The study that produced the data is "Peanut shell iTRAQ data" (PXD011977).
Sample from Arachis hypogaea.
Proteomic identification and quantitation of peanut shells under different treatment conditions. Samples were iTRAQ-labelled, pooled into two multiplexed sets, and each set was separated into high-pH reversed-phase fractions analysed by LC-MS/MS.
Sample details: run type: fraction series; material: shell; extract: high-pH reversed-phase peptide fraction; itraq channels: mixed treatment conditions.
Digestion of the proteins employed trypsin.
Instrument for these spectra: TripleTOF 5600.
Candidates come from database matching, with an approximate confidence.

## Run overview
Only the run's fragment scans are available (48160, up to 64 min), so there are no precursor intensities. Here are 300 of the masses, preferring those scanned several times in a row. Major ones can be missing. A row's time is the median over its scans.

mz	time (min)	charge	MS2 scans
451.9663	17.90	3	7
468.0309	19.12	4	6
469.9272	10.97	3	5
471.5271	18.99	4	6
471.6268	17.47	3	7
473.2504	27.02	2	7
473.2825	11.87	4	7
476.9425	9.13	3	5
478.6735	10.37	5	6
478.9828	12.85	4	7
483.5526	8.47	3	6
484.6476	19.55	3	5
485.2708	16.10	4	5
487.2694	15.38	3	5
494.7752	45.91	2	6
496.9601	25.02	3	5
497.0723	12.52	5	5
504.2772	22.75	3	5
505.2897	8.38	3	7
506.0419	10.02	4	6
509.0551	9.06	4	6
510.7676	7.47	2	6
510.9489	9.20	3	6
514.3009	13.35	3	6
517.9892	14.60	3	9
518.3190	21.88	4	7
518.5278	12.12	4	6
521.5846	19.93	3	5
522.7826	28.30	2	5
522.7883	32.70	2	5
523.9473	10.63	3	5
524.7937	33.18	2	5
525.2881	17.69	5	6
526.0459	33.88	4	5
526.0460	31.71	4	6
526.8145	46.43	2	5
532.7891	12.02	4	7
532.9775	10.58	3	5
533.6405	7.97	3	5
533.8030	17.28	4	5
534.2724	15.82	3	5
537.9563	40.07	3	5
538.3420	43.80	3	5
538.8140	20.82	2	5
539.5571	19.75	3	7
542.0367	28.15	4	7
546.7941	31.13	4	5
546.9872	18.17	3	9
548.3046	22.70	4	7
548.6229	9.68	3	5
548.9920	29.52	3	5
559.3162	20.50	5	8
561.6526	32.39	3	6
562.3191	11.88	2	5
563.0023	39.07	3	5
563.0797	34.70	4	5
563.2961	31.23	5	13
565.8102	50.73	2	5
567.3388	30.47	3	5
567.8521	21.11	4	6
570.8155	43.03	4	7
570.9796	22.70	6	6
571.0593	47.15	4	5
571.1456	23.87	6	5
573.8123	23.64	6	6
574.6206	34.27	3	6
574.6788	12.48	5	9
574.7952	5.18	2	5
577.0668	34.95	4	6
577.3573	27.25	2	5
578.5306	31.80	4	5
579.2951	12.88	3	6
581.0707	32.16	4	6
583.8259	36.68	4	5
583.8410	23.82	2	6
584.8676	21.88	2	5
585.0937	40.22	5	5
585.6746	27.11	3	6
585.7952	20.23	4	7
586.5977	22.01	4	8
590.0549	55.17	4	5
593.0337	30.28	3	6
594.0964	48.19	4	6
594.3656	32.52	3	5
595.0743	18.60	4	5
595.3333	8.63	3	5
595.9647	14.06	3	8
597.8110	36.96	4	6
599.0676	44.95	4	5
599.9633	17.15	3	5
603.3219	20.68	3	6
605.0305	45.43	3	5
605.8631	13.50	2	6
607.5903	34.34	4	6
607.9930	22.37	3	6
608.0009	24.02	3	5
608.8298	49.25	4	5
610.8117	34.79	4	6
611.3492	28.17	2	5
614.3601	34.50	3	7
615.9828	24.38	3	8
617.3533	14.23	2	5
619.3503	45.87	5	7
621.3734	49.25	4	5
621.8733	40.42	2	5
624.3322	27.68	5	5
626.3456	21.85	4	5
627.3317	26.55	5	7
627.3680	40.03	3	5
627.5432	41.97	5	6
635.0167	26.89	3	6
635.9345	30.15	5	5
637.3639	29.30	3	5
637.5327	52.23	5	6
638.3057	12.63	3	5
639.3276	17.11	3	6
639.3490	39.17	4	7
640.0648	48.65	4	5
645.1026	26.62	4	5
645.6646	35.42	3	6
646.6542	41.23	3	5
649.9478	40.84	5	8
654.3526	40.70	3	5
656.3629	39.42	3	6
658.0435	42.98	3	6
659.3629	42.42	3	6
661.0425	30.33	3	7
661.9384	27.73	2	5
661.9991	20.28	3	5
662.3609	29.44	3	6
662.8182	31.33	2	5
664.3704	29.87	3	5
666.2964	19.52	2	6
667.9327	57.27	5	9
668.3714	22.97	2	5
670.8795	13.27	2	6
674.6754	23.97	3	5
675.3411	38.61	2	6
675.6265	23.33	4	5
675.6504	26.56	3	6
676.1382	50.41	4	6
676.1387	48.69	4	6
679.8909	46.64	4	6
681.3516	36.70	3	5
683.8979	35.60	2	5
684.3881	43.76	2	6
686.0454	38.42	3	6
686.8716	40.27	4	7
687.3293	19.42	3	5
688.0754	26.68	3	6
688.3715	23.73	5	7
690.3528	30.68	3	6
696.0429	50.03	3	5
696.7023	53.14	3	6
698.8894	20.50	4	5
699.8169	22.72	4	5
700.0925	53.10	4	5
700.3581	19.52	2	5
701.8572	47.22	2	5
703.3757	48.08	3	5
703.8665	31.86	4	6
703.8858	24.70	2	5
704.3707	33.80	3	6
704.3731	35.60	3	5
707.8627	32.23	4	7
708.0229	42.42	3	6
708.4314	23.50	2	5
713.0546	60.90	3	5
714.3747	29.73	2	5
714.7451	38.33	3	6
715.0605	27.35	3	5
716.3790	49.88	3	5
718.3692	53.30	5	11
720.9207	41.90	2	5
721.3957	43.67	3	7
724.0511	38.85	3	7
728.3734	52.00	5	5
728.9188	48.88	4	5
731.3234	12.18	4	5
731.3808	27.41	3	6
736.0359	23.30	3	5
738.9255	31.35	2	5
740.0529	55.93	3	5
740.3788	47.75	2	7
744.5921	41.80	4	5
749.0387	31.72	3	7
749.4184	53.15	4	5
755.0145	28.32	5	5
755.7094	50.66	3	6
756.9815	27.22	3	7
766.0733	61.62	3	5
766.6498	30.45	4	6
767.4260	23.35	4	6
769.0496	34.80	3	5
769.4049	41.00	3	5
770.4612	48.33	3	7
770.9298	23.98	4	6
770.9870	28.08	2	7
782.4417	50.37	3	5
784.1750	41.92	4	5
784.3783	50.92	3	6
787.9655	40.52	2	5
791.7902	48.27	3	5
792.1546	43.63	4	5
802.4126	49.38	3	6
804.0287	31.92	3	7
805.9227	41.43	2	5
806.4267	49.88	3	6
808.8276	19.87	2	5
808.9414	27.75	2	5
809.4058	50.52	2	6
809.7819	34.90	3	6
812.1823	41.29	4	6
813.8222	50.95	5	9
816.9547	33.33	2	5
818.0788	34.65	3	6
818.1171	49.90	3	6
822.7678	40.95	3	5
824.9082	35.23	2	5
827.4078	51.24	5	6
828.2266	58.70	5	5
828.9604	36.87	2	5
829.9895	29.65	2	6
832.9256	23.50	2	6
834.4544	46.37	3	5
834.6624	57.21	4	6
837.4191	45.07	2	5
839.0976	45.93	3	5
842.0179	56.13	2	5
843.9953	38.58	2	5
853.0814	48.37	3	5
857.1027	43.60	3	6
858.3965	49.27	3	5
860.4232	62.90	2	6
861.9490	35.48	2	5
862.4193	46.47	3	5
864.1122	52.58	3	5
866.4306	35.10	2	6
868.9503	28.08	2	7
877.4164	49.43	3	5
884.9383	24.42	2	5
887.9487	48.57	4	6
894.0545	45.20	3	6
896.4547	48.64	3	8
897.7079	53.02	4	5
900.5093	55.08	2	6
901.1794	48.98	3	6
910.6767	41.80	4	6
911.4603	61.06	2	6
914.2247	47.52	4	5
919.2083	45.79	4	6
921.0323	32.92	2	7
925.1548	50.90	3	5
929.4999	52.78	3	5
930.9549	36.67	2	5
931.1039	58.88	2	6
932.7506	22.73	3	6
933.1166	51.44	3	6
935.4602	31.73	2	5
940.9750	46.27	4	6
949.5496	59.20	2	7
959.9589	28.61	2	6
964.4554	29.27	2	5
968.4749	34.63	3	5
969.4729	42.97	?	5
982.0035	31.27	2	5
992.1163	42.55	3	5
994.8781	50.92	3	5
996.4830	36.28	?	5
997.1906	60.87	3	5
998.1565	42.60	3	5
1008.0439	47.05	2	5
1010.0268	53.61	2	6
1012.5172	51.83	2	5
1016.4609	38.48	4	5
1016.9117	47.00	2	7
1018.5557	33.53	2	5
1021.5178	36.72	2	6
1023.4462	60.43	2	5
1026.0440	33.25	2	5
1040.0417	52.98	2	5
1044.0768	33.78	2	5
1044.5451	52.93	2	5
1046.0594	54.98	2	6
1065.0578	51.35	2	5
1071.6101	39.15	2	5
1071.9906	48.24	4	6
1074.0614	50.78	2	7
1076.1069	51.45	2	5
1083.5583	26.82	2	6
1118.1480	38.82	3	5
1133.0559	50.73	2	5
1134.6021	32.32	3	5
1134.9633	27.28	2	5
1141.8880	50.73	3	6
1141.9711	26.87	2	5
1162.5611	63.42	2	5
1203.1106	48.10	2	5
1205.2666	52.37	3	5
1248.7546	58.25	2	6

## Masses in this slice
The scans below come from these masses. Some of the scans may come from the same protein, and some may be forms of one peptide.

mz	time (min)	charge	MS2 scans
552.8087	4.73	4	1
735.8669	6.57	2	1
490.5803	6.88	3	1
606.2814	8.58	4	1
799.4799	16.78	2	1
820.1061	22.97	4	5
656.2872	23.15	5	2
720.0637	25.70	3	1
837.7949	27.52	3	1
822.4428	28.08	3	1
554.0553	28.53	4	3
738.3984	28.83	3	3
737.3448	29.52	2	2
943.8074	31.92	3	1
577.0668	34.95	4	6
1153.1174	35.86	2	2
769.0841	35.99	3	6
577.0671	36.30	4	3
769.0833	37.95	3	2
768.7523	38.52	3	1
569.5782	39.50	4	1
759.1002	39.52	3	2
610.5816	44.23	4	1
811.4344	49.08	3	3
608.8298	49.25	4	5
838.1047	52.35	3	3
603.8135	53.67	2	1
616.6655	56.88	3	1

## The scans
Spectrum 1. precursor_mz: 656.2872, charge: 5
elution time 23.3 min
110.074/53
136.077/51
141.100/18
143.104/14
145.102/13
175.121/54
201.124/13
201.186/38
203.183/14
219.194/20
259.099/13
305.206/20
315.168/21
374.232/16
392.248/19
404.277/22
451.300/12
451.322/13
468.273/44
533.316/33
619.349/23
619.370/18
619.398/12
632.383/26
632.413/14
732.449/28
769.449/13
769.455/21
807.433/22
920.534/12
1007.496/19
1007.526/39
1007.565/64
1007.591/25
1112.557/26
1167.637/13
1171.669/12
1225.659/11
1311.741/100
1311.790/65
Call: [iTRAQ8plex]-VEVHMPDLVTGEENDDGRDDDDESER
Reliability: 0.90
Annotated peaks: {"175.12": "y1", "110.07": "imm(H)", "533.32": "b2", "632.38": "b3", "1112.56": "b7", "404.28": "b1", "769.45": "b4", "1225.66": "b8"}

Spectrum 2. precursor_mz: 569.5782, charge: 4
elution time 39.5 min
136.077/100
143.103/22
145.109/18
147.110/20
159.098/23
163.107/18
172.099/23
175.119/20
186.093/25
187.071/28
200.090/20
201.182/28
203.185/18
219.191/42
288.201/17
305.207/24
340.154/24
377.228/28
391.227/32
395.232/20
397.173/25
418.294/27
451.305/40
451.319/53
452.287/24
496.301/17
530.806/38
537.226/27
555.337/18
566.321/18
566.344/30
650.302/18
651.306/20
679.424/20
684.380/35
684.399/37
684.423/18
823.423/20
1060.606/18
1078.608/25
Call: [iTRAQ8plex]-HLEPPLSIYLELDK[iTRAQ8plex]
Reliability: 0.99
Annotated peaks: {"136.08": "imm(Y)", "451.32": "y1", "530.81": "b7-H2O 2+", "684.40": "b3", "391.23": "b4 2+", "566.34": "y2", "1078.61": "b7", "679.42": "y3", "1060.61": "b7-H2O", "496.30": "b6 2+"}

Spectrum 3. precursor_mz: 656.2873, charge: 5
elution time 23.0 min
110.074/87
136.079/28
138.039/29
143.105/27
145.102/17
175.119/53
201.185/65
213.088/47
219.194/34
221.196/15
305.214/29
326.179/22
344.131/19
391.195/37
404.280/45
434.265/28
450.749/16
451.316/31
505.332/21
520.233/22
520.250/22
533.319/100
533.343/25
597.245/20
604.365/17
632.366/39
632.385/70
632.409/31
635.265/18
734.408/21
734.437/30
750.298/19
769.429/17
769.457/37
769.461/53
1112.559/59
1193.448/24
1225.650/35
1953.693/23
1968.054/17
Same precursor as scan 1 and at about the same time. Shared peaks include that scan's b1, b2, b3, b4, b7, b8 and y1.
Call: [iTRAQ8plex]-VEVHMPDLVTGEENDDGRDDDDESER
Reliability: 0.99
Annotated peaks: {"533.32": "b2", "110.07": "imm(H)", "632.39": "b3", "1112.56": "b7", "175.12": "y1", "213.09": "int PD", "404.28": "b1", "391.20": "y3", "769.46": "b4", "1225.65": "b8", "305.21": "whole tag", "1193.45": "y10", "1953.69": "y17", "520.23": "y4", "505.33": "a2", "597.25": "y10 2+", "750.30": "y6", "635.27": "y5", "450.75": "b5 2+"}

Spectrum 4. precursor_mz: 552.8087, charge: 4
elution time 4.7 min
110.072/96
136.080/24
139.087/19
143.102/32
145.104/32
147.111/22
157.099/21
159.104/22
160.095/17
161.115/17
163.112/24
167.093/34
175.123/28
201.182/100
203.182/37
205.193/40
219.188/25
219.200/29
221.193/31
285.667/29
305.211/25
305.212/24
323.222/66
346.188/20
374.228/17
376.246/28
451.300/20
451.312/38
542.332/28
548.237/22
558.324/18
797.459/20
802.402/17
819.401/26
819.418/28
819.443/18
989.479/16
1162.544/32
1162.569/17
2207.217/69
Call: [iTRAQ8plex]-RNEDEVDYK[iTRAQ8plex]K[iTRAQ8plex]
Reliability: 0.90
Annotated peaks: {"451.31": "y1", "819.42": "b4", "305.21": "whole tag", "558.32": "b2-NH3", "802.40": "b4-NH3", "1162.57": "b7"}

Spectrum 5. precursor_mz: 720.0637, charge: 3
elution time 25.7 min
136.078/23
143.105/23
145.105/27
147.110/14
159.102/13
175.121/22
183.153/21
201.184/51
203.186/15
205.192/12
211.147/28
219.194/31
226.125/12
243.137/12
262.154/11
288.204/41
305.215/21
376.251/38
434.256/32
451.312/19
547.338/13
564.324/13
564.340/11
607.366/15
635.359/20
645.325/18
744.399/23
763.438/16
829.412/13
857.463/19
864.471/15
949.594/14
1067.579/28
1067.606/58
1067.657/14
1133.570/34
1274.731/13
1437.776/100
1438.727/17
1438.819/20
Call: [iTRAQ8plex]-ATSAAGTPQPLLQVNDLR via the M+2 peak
Reliability: 0.98
Annotated peaks: {"1067.61": "y9", "288.20": "y2", "376.25": "b1", "744.40": "y6", "175.12": "y1", "635.36": "b4", "763.44": "b6", "864.47": "b7", "564.32": "b3", "1274.73": "y11-H2O"}

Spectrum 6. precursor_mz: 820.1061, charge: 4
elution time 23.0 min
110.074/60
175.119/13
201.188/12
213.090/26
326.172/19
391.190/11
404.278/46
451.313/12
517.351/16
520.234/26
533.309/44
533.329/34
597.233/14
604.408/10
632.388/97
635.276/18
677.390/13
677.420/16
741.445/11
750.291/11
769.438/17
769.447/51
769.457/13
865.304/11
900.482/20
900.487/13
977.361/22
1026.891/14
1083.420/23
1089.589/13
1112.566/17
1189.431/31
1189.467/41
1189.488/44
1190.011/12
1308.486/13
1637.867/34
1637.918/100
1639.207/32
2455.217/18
The same neutral mass as scan 1, in a different charge state and at about the same time. Recurring here: scan 1's b1, b3, b4, b7 and y1.
Call: [iTRAQ8plex]-VEVHMPDLVTGEENDDGRDDDDESER
Reliability: 0.99
Annotated peaks: {"632.39": "b3", "769.45": "b4", "404.28": "b1", "1189.47": "y21 2+", "1639.21": "prec 2+", "520.23": "y4", "977.36": "y17 2+", "326.17": "int PDL", "1112.57": "b7", "597.23": "y10 2+", "1026.89": "y18 2+", "900.49": "b5", "175.12": "y1", "1308.49": "y11", "750.29": "y6", "391.19": "y3", "865.30": "y7"}

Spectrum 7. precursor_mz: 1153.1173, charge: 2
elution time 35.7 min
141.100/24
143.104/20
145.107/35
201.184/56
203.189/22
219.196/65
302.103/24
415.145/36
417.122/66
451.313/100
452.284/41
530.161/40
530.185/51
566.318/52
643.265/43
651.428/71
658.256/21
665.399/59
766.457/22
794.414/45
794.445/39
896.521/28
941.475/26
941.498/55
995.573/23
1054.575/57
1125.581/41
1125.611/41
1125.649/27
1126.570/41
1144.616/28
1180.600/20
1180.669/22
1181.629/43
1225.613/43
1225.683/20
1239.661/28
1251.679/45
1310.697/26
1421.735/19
Call: [iTRAQ8plex]-FNVEFIAGGATQN[Deamidated]SIK[iTRAQ8plex]
Reliability: 0.99
Annotated peaks: {"451.31": "y1", "651.43": "y3", "665.40": "b3", "1054.58": "b6", "941.50": "b5", "566.32": "b2", "1251.68": "y10", "452.28": "b1", "1125.61": "b7", "794.45": "b4", "1239.66": "b9", "1144.62": "prec-NH3 2+", "1310.70": "b10", "995.57": "y6", "766.46": "y4", "1180.67": "y9"}

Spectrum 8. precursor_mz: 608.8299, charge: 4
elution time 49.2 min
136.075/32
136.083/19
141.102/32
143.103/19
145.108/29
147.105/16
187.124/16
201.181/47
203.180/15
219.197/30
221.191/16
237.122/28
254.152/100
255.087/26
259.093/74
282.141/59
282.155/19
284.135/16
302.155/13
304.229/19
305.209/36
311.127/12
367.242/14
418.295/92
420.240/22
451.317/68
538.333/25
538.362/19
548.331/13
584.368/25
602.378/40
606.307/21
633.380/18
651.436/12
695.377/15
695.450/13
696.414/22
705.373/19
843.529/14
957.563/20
Call: [iTRAQ8plex]-LPSIQNIIYFEDEDK[iTRAQ8plex]
Reliability: 0.90
Annotated peaks: {"418.30": "b1", "451.32": "y1", "602.38": "b3", "305.21": "whole tag", "136.08": "imm(Y)", "584.37": "b3-H2O", "957.56": "b6", "695.38": "y3", "843.53": "b5", "548.33": "y2-H2O"}

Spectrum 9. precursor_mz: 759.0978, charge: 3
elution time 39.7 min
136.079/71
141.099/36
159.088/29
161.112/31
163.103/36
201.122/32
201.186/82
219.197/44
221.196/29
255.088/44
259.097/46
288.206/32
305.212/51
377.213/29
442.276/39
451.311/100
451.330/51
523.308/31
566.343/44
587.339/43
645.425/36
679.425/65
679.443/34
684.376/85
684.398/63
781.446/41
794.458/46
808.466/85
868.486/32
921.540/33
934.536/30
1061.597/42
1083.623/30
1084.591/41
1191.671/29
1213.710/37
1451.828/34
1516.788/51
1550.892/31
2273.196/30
The same neutral mass as scan 2, at another charge and at about the same time. Recurring here: scan 2's b3, y1, y2 and y3.
Call: [iTRAQ8plex]-HLEPPLSIYLELDK[iTRAQ8plex]
Reliability: 0.99
Annotated peaks: {"451.31": "y1", "808.47": "y4", "679.43": "y3", "684.40": "b3", "305.21": "whole tag", "566.34": "y2", "587.34": "b8-H2O 2+", "1084.59": "y6", "781.45": "b4", "442.28": "b1", "921.54": "y5"}

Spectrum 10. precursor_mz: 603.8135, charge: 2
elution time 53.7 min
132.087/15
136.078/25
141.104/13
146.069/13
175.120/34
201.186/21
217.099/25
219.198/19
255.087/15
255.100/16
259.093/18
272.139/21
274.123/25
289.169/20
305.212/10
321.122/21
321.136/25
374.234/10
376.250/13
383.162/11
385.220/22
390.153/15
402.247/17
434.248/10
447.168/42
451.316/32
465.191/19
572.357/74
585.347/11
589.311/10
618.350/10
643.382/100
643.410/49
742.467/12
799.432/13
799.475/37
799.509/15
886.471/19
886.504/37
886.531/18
Call: [Acetyl]-MFSGVAGILNR
Reliability: 0.99
Annotated peaks: {"643.38": "y6", "572.36": "y5", "447.17": "b4-H2O", "886.50": "y9", "799.48": "y8", "175.12": "y1", "385.22": "y3-NH3", "272.14": "y2-NH3", "321.12": "b2", "402.25": "y3", "390.15": "b3-H2O", "742.47": "y7"}

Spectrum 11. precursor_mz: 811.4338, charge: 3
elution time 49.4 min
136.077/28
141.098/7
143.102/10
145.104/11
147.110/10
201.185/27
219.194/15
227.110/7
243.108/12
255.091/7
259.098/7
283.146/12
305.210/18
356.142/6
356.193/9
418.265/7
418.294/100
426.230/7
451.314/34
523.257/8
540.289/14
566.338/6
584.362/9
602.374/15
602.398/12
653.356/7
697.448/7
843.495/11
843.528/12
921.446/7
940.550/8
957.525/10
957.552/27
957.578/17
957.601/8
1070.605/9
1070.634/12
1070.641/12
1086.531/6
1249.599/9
Same neutral mass as scan 8, at another charge and at about the same time. Recurring here: scan 8's b1, b3, b5, b6 and y1.
Call: [iTRAQ8plex]-LPSIQNIIYFEDEDK[iTRAQ8plex]
Reliability: 0.99
Annotated peaks: {"418.29": "b1", "451.31": "y1", "136.08": "imm(Y)", "305.21": "whole tag", "957.58": "b6", "602.37": "b3", "843.53": "b5", "243.11": "int QN", "1070.64": "b7", "1249.60": "y7", "356.19": "int IQN", "584.36": "b3-H2O", "940.55": "b6-NH3", "426.23": "int PSIQ", "653.36": "int PSIQNI", "921.45": "y5-H2O", "697.45": "b4-H2O", "1086.53": "y6", "566.34": "y2"}

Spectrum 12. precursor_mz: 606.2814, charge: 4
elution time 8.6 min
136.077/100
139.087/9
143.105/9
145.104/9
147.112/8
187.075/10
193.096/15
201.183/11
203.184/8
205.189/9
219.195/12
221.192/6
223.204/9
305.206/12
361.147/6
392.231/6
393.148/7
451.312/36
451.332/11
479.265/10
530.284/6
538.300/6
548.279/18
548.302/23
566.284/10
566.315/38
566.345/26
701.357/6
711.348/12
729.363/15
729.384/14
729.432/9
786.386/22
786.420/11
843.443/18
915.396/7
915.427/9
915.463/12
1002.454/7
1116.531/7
Call: [iTRAQ8plex]-SSSYGESGGYGDQGGYDK[iTRAQ8plex]
Reliability: 0.99
Annotated peaks: {"136.08": "imm(Y)", "451.31": "y1", "566.35": "y2", "548.30": "b3-H2O", "786.39": "b5", "843.44": "y5", "729.36": "b4", "711.35": "b4-H2O", "786.42": "y4", "479.27": "b2", "915.43": "b6", "1002.45": "b7", "538.30": "a3"}

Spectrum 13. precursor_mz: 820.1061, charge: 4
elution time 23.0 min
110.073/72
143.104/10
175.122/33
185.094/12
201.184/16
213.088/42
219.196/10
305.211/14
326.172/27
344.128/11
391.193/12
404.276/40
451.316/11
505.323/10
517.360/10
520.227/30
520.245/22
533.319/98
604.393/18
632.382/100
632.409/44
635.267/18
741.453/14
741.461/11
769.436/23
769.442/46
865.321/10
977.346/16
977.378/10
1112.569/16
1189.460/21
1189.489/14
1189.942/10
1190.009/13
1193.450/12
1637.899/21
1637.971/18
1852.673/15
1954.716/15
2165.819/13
The same precursor as scan 6 and at about the same time. The peaks in common include scan 6's b4, b7, y1, y3, y4, y7, y17 2+ and y21 2+.
Call: [iTRAQ8plex]-VEVHMPDLVTGEENDDGRDDDDESER
Reliability: 0.99
Annotated peaks: {"632.38": "b3", "533.32": "b2", "110.07": "imm(H)", "769.44": "b4", "213.09": "int PD", "404.28": "b1", "175.12": "y1", "326.17": "int PDL", "520.25": "y4", "635.27": "y5", "604.39": "a3", "1112.57": "b7", "1852.67": "y16", "741.45": "a4", "305.21": "whole tag", "1189.49": "y21 2+", "391.19": "y3", "1193.45": "y10", "185.09": "int PD-CO", "344.13": "int MPD", "865.32": "y7", "505.32": "a2", "977.38": "y17 2+"}

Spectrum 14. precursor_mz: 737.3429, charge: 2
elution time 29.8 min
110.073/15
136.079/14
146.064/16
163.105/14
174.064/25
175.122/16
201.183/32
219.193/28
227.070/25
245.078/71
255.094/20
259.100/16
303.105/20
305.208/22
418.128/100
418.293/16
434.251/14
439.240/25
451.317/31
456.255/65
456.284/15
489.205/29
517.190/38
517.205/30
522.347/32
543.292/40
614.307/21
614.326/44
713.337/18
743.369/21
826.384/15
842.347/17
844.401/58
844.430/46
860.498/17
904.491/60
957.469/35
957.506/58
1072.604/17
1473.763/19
Call: [Acetyl]-MEDVITEASPPSR
Reliability: 0.99
Annotated peaks: {"418.13": "b3", "456.26": "y4", "957.51": "y9", "844.43": "y8", "614.33": "y6", "543.29": "y5", "517.19": "b4", "489.21": "a4", "743.37": "y7", "303.11": "b2", "842.35": "b7-H2O", "146.06": "a1", "175.12": "y1"}

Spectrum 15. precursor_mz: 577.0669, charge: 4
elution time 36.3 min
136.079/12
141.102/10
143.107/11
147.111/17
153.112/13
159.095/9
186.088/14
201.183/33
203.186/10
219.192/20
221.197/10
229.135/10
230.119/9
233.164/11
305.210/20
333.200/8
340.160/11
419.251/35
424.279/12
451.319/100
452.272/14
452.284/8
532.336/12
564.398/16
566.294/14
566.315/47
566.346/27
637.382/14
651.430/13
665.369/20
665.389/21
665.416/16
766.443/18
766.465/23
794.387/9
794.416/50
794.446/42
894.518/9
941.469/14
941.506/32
Same neutral mass as scan 7, in a different charge state. The peaks in common include that scan's b1, b2, b3, b4, b5, y1, y3 and y4.
Call: [iTRAQ8plex]-FNVEFIAGGATQN[Deamidated]SIK[iTRAQ8plex]
Reliability: 0.95
Annotated peaks: {"451.32": "y1", "566.32": "b2", "794.45": "b4", "941.51": "b5", "766.47": "y4", "665.39": "b3", "305.21": "whole tag", "766.44": "a4", "564.40": "y2", "186.09": "int AGG", "651.43": "y3", "424.28": "a1", "894.52": "y5", "452.28": "b1"}

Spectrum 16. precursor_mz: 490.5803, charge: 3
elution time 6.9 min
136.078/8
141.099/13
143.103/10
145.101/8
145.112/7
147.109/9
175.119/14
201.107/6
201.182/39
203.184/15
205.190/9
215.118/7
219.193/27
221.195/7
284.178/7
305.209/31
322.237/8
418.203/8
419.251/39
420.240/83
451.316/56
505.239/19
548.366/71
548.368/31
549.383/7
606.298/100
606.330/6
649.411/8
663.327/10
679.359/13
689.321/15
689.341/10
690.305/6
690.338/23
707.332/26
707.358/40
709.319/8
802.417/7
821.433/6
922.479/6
Call: [iTRAQ8plex]-NVNEGFSGGER
Reliability: 0.90
Annotated peaks: {"419.25": "b1", "305.21": "whole tag", "505.24": "y5", "175.12": "y1", "418.20": "y4", "709.32": "y7"}

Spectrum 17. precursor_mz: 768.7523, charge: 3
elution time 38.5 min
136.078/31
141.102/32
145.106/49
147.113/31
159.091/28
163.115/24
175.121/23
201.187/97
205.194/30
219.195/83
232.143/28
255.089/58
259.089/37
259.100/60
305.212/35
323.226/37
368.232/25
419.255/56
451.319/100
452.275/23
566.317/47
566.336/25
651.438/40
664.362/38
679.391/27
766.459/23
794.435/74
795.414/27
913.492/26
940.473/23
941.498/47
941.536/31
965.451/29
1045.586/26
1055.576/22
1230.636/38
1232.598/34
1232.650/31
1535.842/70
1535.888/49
Relative to scan 7, this peptide measures about 0.98 Da lighter. The peaks in common include scan 7's b1, b2, b4, b5, y1 and y3.
Call: [iTRAQ8plex]-FNVEFIAGGATQNSIK[iTRAQ8plex]
Reliability: 0.90
Annotated peaks: {"451.32": "y1", "794.44": "b4", "941.50": "b5", "566.32": "b2", "651.44": "y3", "305.21": "whole tag", "452.28": "b1"}

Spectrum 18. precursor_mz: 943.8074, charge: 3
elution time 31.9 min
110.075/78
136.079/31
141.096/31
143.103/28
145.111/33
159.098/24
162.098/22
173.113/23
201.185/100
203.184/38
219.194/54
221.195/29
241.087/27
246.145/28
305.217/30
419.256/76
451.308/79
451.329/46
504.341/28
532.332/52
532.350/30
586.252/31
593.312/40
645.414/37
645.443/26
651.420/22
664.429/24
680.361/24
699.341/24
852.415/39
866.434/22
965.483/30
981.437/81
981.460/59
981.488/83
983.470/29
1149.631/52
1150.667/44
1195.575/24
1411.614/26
Call: [iTRAQ8plex]-MEASEITEQVEEQEDLNVK[iTRAQ8plex]
Reliability: 0.90
Annotated peaks: {"451.31": "y1", "1149.63": "y7", "852.42": "b5", "965.48": "b6", "664.43": "y3", "1195.58": "b8"}

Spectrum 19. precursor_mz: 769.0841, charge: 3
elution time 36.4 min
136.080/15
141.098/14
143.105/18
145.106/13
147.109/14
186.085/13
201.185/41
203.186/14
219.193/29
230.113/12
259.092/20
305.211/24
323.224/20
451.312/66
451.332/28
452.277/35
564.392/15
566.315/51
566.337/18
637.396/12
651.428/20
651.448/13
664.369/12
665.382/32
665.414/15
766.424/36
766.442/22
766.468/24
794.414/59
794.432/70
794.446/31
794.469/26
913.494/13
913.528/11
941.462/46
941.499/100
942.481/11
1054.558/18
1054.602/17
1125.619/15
Same neutral mass as scan 15, at another charge and at about the same time. Recurring here: that scan's b2, b3, b4, b5, y1, y2, y3 and y4.
Call: [iTRAQ8plex]-FNVEFIAGGATQN[Deamidated]SIK[iTRAQ8plex]
Reliability: 0.95
Annotated peaks: {"941.50": "b5", "794.43": "b4", "451.31": "y1", "566.32": "b2", "452.28": "b1", "665.38": "b3", "766.47": "y4", "305.21": "whole tag", "651.43": "y3", "1054.60": "b6", "1125.62": "b7", "564.39": "y2", "913.49": "a5", "186.09": "int AGG", "637.40": "a3", "230.11": "int TQ"}

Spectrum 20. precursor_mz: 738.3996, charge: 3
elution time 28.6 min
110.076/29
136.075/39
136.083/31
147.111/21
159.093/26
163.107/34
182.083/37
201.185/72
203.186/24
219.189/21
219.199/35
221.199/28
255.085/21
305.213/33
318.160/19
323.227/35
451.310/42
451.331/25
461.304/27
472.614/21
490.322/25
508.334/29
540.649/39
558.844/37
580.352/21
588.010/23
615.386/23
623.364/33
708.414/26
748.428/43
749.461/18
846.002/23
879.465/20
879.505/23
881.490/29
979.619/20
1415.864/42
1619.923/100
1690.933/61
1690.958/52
Call: [iTRAQ8plex]-K[iTRAQ8plex]LEHLGEFGAAAAGAY
Reliability: 0.60
Annotated peaks: {"1619.92": "b9", "1690.96": "b10", "1415.86": "b7", "136.08": "imm(Y)", "182.08": "y1", "558.84": "b4 2+", "881.49": "b11 2+", "708.41": "b7 2+", "490.32": "b3 2+", "846.00": "b10 2+", "615.39": "b5 2+", "979.62": "b3"}

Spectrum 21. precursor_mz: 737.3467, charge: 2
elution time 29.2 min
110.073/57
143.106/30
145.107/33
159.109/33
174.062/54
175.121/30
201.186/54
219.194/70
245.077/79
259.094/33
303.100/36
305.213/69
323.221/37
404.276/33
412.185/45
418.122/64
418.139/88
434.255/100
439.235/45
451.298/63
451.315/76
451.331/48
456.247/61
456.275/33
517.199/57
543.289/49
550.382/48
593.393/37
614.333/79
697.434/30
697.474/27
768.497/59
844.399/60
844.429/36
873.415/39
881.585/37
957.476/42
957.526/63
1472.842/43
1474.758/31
Same precursor as scan 14. The peaks in common include that scan's b2, b3, b4, y1, y5, y6 and y8.
Call: [Acetyl]-MEDVITEASPPSR
Reliability: 0.99
Annotated peaks: {"614.33": "y6", "418.12": "b3", "517.20": "b4", "543.29": "y5", "439.24": "y4-NH3", "844.43": "y8", "303.10": "b2", "175.12": "y1"}

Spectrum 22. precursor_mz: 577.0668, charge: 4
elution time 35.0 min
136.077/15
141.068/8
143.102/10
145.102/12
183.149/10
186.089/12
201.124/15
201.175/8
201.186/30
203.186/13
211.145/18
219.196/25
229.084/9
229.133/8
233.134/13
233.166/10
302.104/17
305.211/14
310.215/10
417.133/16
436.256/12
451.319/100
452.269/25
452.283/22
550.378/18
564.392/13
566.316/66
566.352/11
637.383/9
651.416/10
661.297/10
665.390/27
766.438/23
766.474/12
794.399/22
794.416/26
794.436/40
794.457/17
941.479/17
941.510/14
Same precursor as scan 15. The peaks in common include that scan's b1, b2, b3, b4, b5, y1, y2 and y4.
Call: [iTRAQ8plex]-FNVEFIAGGATQN[Deamidated]SIK[iTRAQ8plex]
Reliability: 0.80
Alternative assignments: [iTRAQ8plex]-FNVEFIAGGATQNSIK[iTRAQ8plex] via the M+1 peak (confidence 0.10)
Either deamidation, or the instrument picked a heavier isotope.
Annotated peaks (best match): {"451.32": "y1", "566.32": "b2", "794.44": "b4", "665.39": "b3", "766.44": "a4", "452.28": "b1", "941.51": "b5", "305.21": "whole tag", "564.39": "y2", "766.47": "y4", "186.09": "int AGG"}

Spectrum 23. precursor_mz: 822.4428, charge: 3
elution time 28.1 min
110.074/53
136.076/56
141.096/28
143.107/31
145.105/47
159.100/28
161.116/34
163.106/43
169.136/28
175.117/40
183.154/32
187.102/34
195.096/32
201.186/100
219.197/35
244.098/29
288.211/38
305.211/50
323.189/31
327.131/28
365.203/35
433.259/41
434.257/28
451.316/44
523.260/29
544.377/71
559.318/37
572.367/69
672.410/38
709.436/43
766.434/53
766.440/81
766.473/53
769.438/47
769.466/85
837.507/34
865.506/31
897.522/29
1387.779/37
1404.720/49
Call: [iTRAQ8plex]-GPLHGVPVNETYQPLGVIDR
Reliability: 0.99
Annotated peaks: {"769.47": "y7", "766.44": "b5", "544.38": "a3", "572.37": "b3", "136.08": "imm(Y)", "305.21": "whole tag", "1404.72": "y12", "709.44": "b4", "433.26": "b6 2+", "175.12": "y1", "672.41": "y6", "1387.78": "b11-H2O", "559.32": "y5", "865.51": "b6", "897.52": "y8"}

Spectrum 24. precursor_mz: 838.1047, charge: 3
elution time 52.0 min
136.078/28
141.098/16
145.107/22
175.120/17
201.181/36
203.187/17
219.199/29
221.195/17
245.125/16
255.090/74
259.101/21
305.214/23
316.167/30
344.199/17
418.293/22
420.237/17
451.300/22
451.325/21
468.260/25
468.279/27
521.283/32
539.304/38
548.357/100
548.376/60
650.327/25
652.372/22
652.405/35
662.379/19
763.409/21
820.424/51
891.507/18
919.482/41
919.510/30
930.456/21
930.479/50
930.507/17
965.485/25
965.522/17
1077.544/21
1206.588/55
Call: [iTRAQ8plex]-TDELGVPFAITVDSTSSVTIR
Reliability: 0.90
Annotated peaks: {"820.42": "b5", "521.28": "b2", "919.51": "b6", "965.49": "y9", "650.33": "b3", "763.41": "b4", "662.38": "y6", "891.51": "a6", "175.12": "y1"}

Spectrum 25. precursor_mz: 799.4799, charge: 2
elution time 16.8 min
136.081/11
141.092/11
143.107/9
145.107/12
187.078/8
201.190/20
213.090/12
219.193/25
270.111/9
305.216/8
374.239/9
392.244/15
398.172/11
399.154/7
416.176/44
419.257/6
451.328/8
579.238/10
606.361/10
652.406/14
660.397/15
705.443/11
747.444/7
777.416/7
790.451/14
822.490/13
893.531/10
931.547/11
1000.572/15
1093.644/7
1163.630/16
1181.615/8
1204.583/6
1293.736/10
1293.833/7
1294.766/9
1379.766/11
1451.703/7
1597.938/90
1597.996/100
Call: [iTRAQ8plex]-SLTVAGISNK[iTRAQ8plex]
Reliability: 0.90
Annotated peaks: {"392.24": "b1", "822.49": "y5", "705.44": "b4", "893.53": "y6", "1093.64": "y8"}

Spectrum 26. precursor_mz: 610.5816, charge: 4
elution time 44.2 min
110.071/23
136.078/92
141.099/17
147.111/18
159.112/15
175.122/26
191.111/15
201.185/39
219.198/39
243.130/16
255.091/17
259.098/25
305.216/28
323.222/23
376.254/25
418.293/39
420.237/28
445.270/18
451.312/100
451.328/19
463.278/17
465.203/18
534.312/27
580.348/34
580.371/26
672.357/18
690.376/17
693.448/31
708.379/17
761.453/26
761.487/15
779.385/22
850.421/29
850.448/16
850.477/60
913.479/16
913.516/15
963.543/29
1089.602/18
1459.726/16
Call: [iTRAQ8plex]-ASASSAALVSDYVGYLEK[iTRAQ8plex]
Reliability: 0.99
Annotated peaks: {"451.31": "y1", "136.08": "imm(Y)", "693.45": "y3", "963.54": "b8", "420.24": "y4-NH3 2+", "534.31": "b3", "580.37": "y2", "376.25": "b1", "445.27": "b2-H2O", "690.38": "b5-H2O", "708.38": "b5", "463.28": "b2", "850.45": "b7", "1459.73": "y10-NH3", "913.52": "y5"}

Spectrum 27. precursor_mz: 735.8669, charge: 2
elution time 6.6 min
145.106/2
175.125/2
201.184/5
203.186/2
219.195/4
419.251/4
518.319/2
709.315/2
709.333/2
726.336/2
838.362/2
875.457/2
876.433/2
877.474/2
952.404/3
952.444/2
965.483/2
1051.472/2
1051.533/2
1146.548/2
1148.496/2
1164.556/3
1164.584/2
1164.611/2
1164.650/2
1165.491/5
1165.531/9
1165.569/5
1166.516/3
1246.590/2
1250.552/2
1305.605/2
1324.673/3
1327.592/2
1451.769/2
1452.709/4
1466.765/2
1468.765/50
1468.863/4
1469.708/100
Call: [iTRAQ8plex]-NVNEGFSGGER via the M+1 peak
Reliability: 0.85
Annotated peaks: {"1469.71": "prec", "419.25": "b1", "952.40": "y9", "1051.47": "y10", "965.48": "b6", "518.32": "b2", "709.32": "y7", "838.36": "y8"}

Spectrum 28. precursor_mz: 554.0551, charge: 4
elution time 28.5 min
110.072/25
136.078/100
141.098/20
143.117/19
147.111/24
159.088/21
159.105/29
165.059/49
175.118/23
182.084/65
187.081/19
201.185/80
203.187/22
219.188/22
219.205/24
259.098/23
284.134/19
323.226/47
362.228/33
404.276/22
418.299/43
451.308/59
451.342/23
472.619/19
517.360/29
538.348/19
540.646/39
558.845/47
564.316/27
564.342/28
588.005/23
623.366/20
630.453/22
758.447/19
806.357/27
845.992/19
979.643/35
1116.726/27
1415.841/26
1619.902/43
Call: [iTRAQ8plex]-K[iTRAQ8plex]LEHLGEFGAAAAGAY
Reliability: 0.70
Annotated peaks: {"136.08": "imm(Y)", "182.08": "y1", "558.85": "b4 2+", "540.65": "b9 3+", "979.64": "b3", "1415.84": "b7", "110.07": "imm(H)", "588.01": "b11 3+", "472.62": "b7 3+", "845.99": "b10 2+"}

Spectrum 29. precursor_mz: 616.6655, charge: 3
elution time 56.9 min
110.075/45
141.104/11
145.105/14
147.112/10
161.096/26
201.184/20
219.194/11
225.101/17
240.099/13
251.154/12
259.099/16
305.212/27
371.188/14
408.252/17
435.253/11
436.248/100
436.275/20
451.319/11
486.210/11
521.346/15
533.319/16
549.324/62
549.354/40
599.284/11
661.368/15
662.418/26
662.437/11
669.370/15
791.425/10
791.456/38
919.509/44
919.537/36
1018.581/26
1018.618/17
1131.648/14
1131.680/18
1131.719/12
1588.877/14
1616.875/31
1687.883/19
Call: [iTRAQ8plex]-MILEQVLHSFNAAA
Reliability: 0.99
Annotated peaks: {"436.25": "b1", "549.32": "b2", "919.51": "b5", "791.46": "b4", "1616.88": "b11", "305.21": "whole tag", "662.42": "b3", "1018.58": "b6", "1687.88": "b12", "1131.68": "b7", "408.25": "a1", "521.35": "a2", "669.37": "b9-H2O 2+", "1588.88": "a11", "371.19": "int LEQ"}

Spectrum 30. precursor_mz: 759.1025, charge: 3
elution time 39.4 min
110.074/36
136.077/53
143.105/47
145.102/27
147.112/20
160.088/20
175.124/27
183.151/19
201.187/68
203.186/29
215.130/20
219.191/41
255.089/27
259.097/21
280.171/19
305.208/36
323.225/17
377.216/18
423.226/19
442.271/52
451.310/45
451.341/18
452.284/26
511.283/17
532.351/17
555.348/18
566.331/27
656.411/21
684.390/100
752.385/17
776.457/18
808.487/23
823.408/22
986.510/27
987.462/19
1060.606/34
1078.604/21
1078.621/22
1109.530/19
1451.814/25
The same neutral mass as scan 2, at another charge and at about the same time. Recurring here: that scan's b3, b7, y1 and y2.
Call: [iTRAQ8plex]-HLEPPLSIYLELDK[iTRAQ8plex]
Reliability: 0.90
Annotated peaks: {"684.39": "b3", "136.08": "imm(Y)", "442.27": "b1", "451.31": "y1", "110.07": "imm(H)", "305.21": "whole tag", "1060.61": "b7-H2O", "566.33": "y2", "452.28": "y5-H2O 2+", "808.49": "y4", "1078.62": "b7", "656.41": "a3", "555.35": "b2"}

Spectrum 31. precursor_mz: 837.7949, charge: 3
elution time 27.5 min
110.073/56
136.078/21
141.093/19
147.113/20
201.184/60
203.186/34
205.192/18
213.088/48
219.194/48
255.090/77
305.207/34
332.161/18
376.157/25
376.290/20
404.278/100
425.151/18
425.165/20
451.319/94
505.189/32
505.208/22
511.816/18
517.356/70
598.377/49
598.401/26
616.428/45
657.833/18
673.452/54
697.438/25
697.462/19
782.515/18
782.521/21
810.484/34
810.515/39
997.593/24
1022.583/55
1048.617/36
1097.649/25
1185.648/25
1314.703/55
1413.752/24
Call: [iTRAQ8plex]-VLVGHPDYEVTGGSVVFK[iTRAQ8plex]
Reliability: 0.99
Annotated peaks: {"404.28": "b1", "451.32": "y1", "517.36": "b2", "110.07": "imm(H)", "1022.58": "b7", "1314.70": "b9", "673.45": "b4", "598.38": "y2", "616.43": "b3", "810.52": "b5", "505.19": "int PDYE", "1185.65": "b8", "997.59": "y7", "1413.75": "b10", "136.08": "imm(Y)", "376.29": "a1", "697.46": "y3", "782.52": "a5"}

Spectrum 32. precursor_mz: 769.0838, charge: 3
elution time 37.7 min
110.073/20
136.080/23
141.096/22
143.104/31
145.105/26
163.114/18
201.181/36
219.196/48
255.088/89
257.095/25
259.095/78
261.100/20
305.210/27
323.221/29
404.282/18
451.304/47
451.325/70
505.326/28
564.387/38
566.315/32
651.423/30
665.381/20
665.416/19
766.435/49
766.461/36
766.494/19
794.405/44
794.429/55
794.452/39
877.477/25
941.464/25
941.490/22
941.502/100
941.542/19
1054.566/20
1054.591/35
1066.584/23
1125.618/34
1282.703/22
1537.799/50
Same precursor as scan 19. The peaks in common include scan 19's b2, b3, b4, b5, b6, b7, y3 and y4.
Call: [iTRAQ8plex]-FNVEFIAGGATQN[Deamidated]SIK[iTRAQ8plex]
Reliability: 0.98
Annotated peaks: {"941.50": "b5", "451.33": "y1", "794.43": "b4", "766.44": "a4", "766.46": "y4", "1054.59": "b6", "1125.62": "b7", "566.32": "b2", "651.42": "y3", "305.21": "whole tag", "877.48": "y5-NH3", "1066.58": "y7", "665.38": "b3"}

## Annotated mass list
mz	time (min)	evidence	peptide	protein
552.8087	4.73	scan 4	[iTRAQ8plex]-RNEDEVDYK[iTRAQ8plex]K[iTRAQ8plex]	Abscisic stress-ripening protein (A0A444XUG3)
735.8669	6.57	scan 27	[iTRAQ8plex]-NVNEGFSGGER via the M+1 peak	ABC transporter domain-containing protein (A0A444ZZT3)
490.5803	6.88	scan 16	[iTRAQ8plex]-NVNEGFSGGER	ABC transporter domain-containing protein (A0A444ZZT3)
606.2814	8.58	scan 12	[iTRAQ8plex]-SSSYGESGGYGDQGGYDK[iTRAQ8plex]	Abscisic stress-ripening protein (A0A444XUG3)
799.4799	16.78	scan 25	[iTRAQ8plex]-SLTVAGISNK[iTRAQ8plex]	Anticodon-binding domain-containing protein (A0A445D9X3)
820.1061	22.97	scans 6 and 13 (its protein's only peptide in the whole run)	[iTRAQ8plex]-VEVHMPDLVTGEENDDGRDDDDESER	Mitochondrial glycoprotein (A0A444YD64) (rests on one peptide)
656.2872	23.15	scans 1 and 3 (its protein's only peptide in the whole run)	[iTRAQ8plex]-VEVHMPDLVTGEENDDGRDDDDESER	Mitochondrial glycoprotein (A0A444YD64) (rests on one peptide)
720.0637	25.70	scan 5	[iTRAQ8plex]-ATSAAGTPQPLLQVNDLR via the M+2 peak	ABC transporter domain-containing protein (A0A444ZZT3)
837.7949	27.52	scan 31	[iTRAQ8plex]-VLVGHPDYEVTGGSVVFK[iTRAQ8plex]	ABC transporter domain-containing protein (A0A444ZZT3)
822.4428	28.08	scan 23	[iTRAQ8plex]-GPLHGVPVNETYQPLGVIDR	Uncharacterized protein (A0A445C9V3)
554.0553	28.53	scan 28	[iTRAQ8plex]-K[iTRAQ8plex]LEHLGEFGAAAAGAY (uncertain)	Abscisic stress-ripening protein (A0A444XUG3), if the peptide is right
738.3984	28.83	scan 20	[iTRAQ8plex]-K[iTRAQ8plex]LEHLGEFGAAAAGAY (uncertain)	Abscisic stress-ripening protein (A0A444XUG3), if the peptide is right
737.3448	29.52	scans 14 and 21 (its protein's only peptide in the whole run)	[Acetyl]-MEDVITEASPPSR	Uncharacterized protein (A0A444Z3P4) (rests on one peptide)
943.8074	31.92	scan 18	[iTRAQ8plex]-MEASEITEQVEEQEDLNVK[iTRAQ8plex]	NAD(P)-binding domain-containing protein (A0A444ZTA5)
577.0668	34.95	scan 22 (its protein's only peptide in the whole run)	[iTRAQ8plex]-FNVEFIAGGATQN[Deamidated]SIK[iTRAQ8plex] (uncertain)	Adenosine kinase (A0A445E7D6) (rests on one peptide)
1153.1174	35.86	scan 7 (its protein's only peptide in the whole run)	[iTRAQ8plex]-FNVEFIAGGATQN[Deamidated]SIK[iTRAQ8plex]	Adenosine kinase (A0A445E7D6) (rests on one peptide)
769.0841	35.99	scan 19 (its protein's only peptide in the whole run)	[iTRAQ8plex]-FNVEFIAGGATQN[Deamidated]SIK[iTRAQ8plex]	Adenosine kinase (A0A445E7D6) (rests on one peptide)
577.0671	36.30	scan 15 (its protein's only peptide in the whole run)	[iTRAQ8plex]-FNVEFIAGGATQN[Deamidated]SIK[iTRAQ8plex]	Adenosine kinase (A0A445E7D6) (rests on one peptide)
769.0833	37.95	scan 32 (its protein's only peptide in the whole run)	[iTRAQ8plex]-FNVEFIAGGATQN[Deamidated]SIK[iTRAQ8plex]	Adenosine kinase (A0A445E7D6) (rests on one peptide)
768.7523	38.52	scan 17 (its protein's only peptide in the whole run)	[iTRAQ8plex]-FNVEFIAGGATQNSIK[iTRAQ8plex]	Adenosine kinase (A0A445E7D6) (rests on one peptide)
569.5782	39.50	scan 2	[iTRAQ8plex]-HLEPPLSIYLELDK[iTRAQ8plex]	Uncharacterized protein (A0A445C9V3)
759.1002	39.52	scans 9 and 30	[iTRAQ8plex]-HLEPPLSIYLELDK[iTRAQ8plex]	Uncharacterized protein (A0A445C9V3)
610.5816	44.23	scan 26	[iTRAQ8plex]-ASASSAALVSDYVGYLEK[iTRAQ8plex]	Uncharacterized protein (A0A445C9V3)
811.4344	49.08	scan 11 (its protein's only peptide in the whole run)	[iTRAQ8plex]-LPSIQNIIYFEDEDK[iTRAQ8plex]	AMP-dependent synthetase/ligase domain-containing protein (A0A445BMM9) (rests on one peptide)
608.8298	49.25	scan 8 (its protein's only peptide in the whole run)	[iTRAQ8plex]-LPSIQNIIYFEDEDK[iTRAQ8plex]	AMP-dependent synthetase/ligase domain-containing protein (A0A445BMM9) (rests on one peptide)
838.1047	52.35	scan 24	[iTRAQ8plex]-TDELGVPFAITVDSTSSVTIR	Anticodon-binding domain-containing protein (A0A445D9X3)
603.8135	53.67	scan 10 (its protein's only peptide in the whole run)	[Acetyl]-MFSGVAGILNR	Pnlox3 (rests on one peptide)
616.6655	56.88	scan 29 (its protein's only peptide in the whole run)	[iTRAQ8plex]-MILEQVLHSFNAAA	PsbP C-terminal domain-containing protein (A0A444YZG5) (rests on one peptide)

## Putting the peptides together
- Scans 2, 9, 23, 26 and 30: 3 peptides of Uncharacterized protein (Ahy_A07g033568, A0A445C9V3). These scans cover residues 567-584, 1267-1280 and 1490-1509 of its 2263 residues.
- Scans 4 and 12: 2 peptides of Abscisic stress-ripening protein (Ahy_B09g099345, A0A444XUG3). These scans cover residues 72-89 and 129-138 of its 223 residues. Scans 20 and 28 may belong here too.
- Scans 5, 16, 27 and 31: 3 peptides of ABC transporter domain-containing protein (Ahy_B03g064546, A0A444ZZT3). These scans cover residues 133-150, 190-207 and 285-295 of its 392 residues.
- Scans 24 and 25: 2 peptides of Anticodon-binding domain-containing protein (Ahy_A04g017085, A0A445D9X3). These scans cover residues 173-182 and 197-217 of its 263 residues.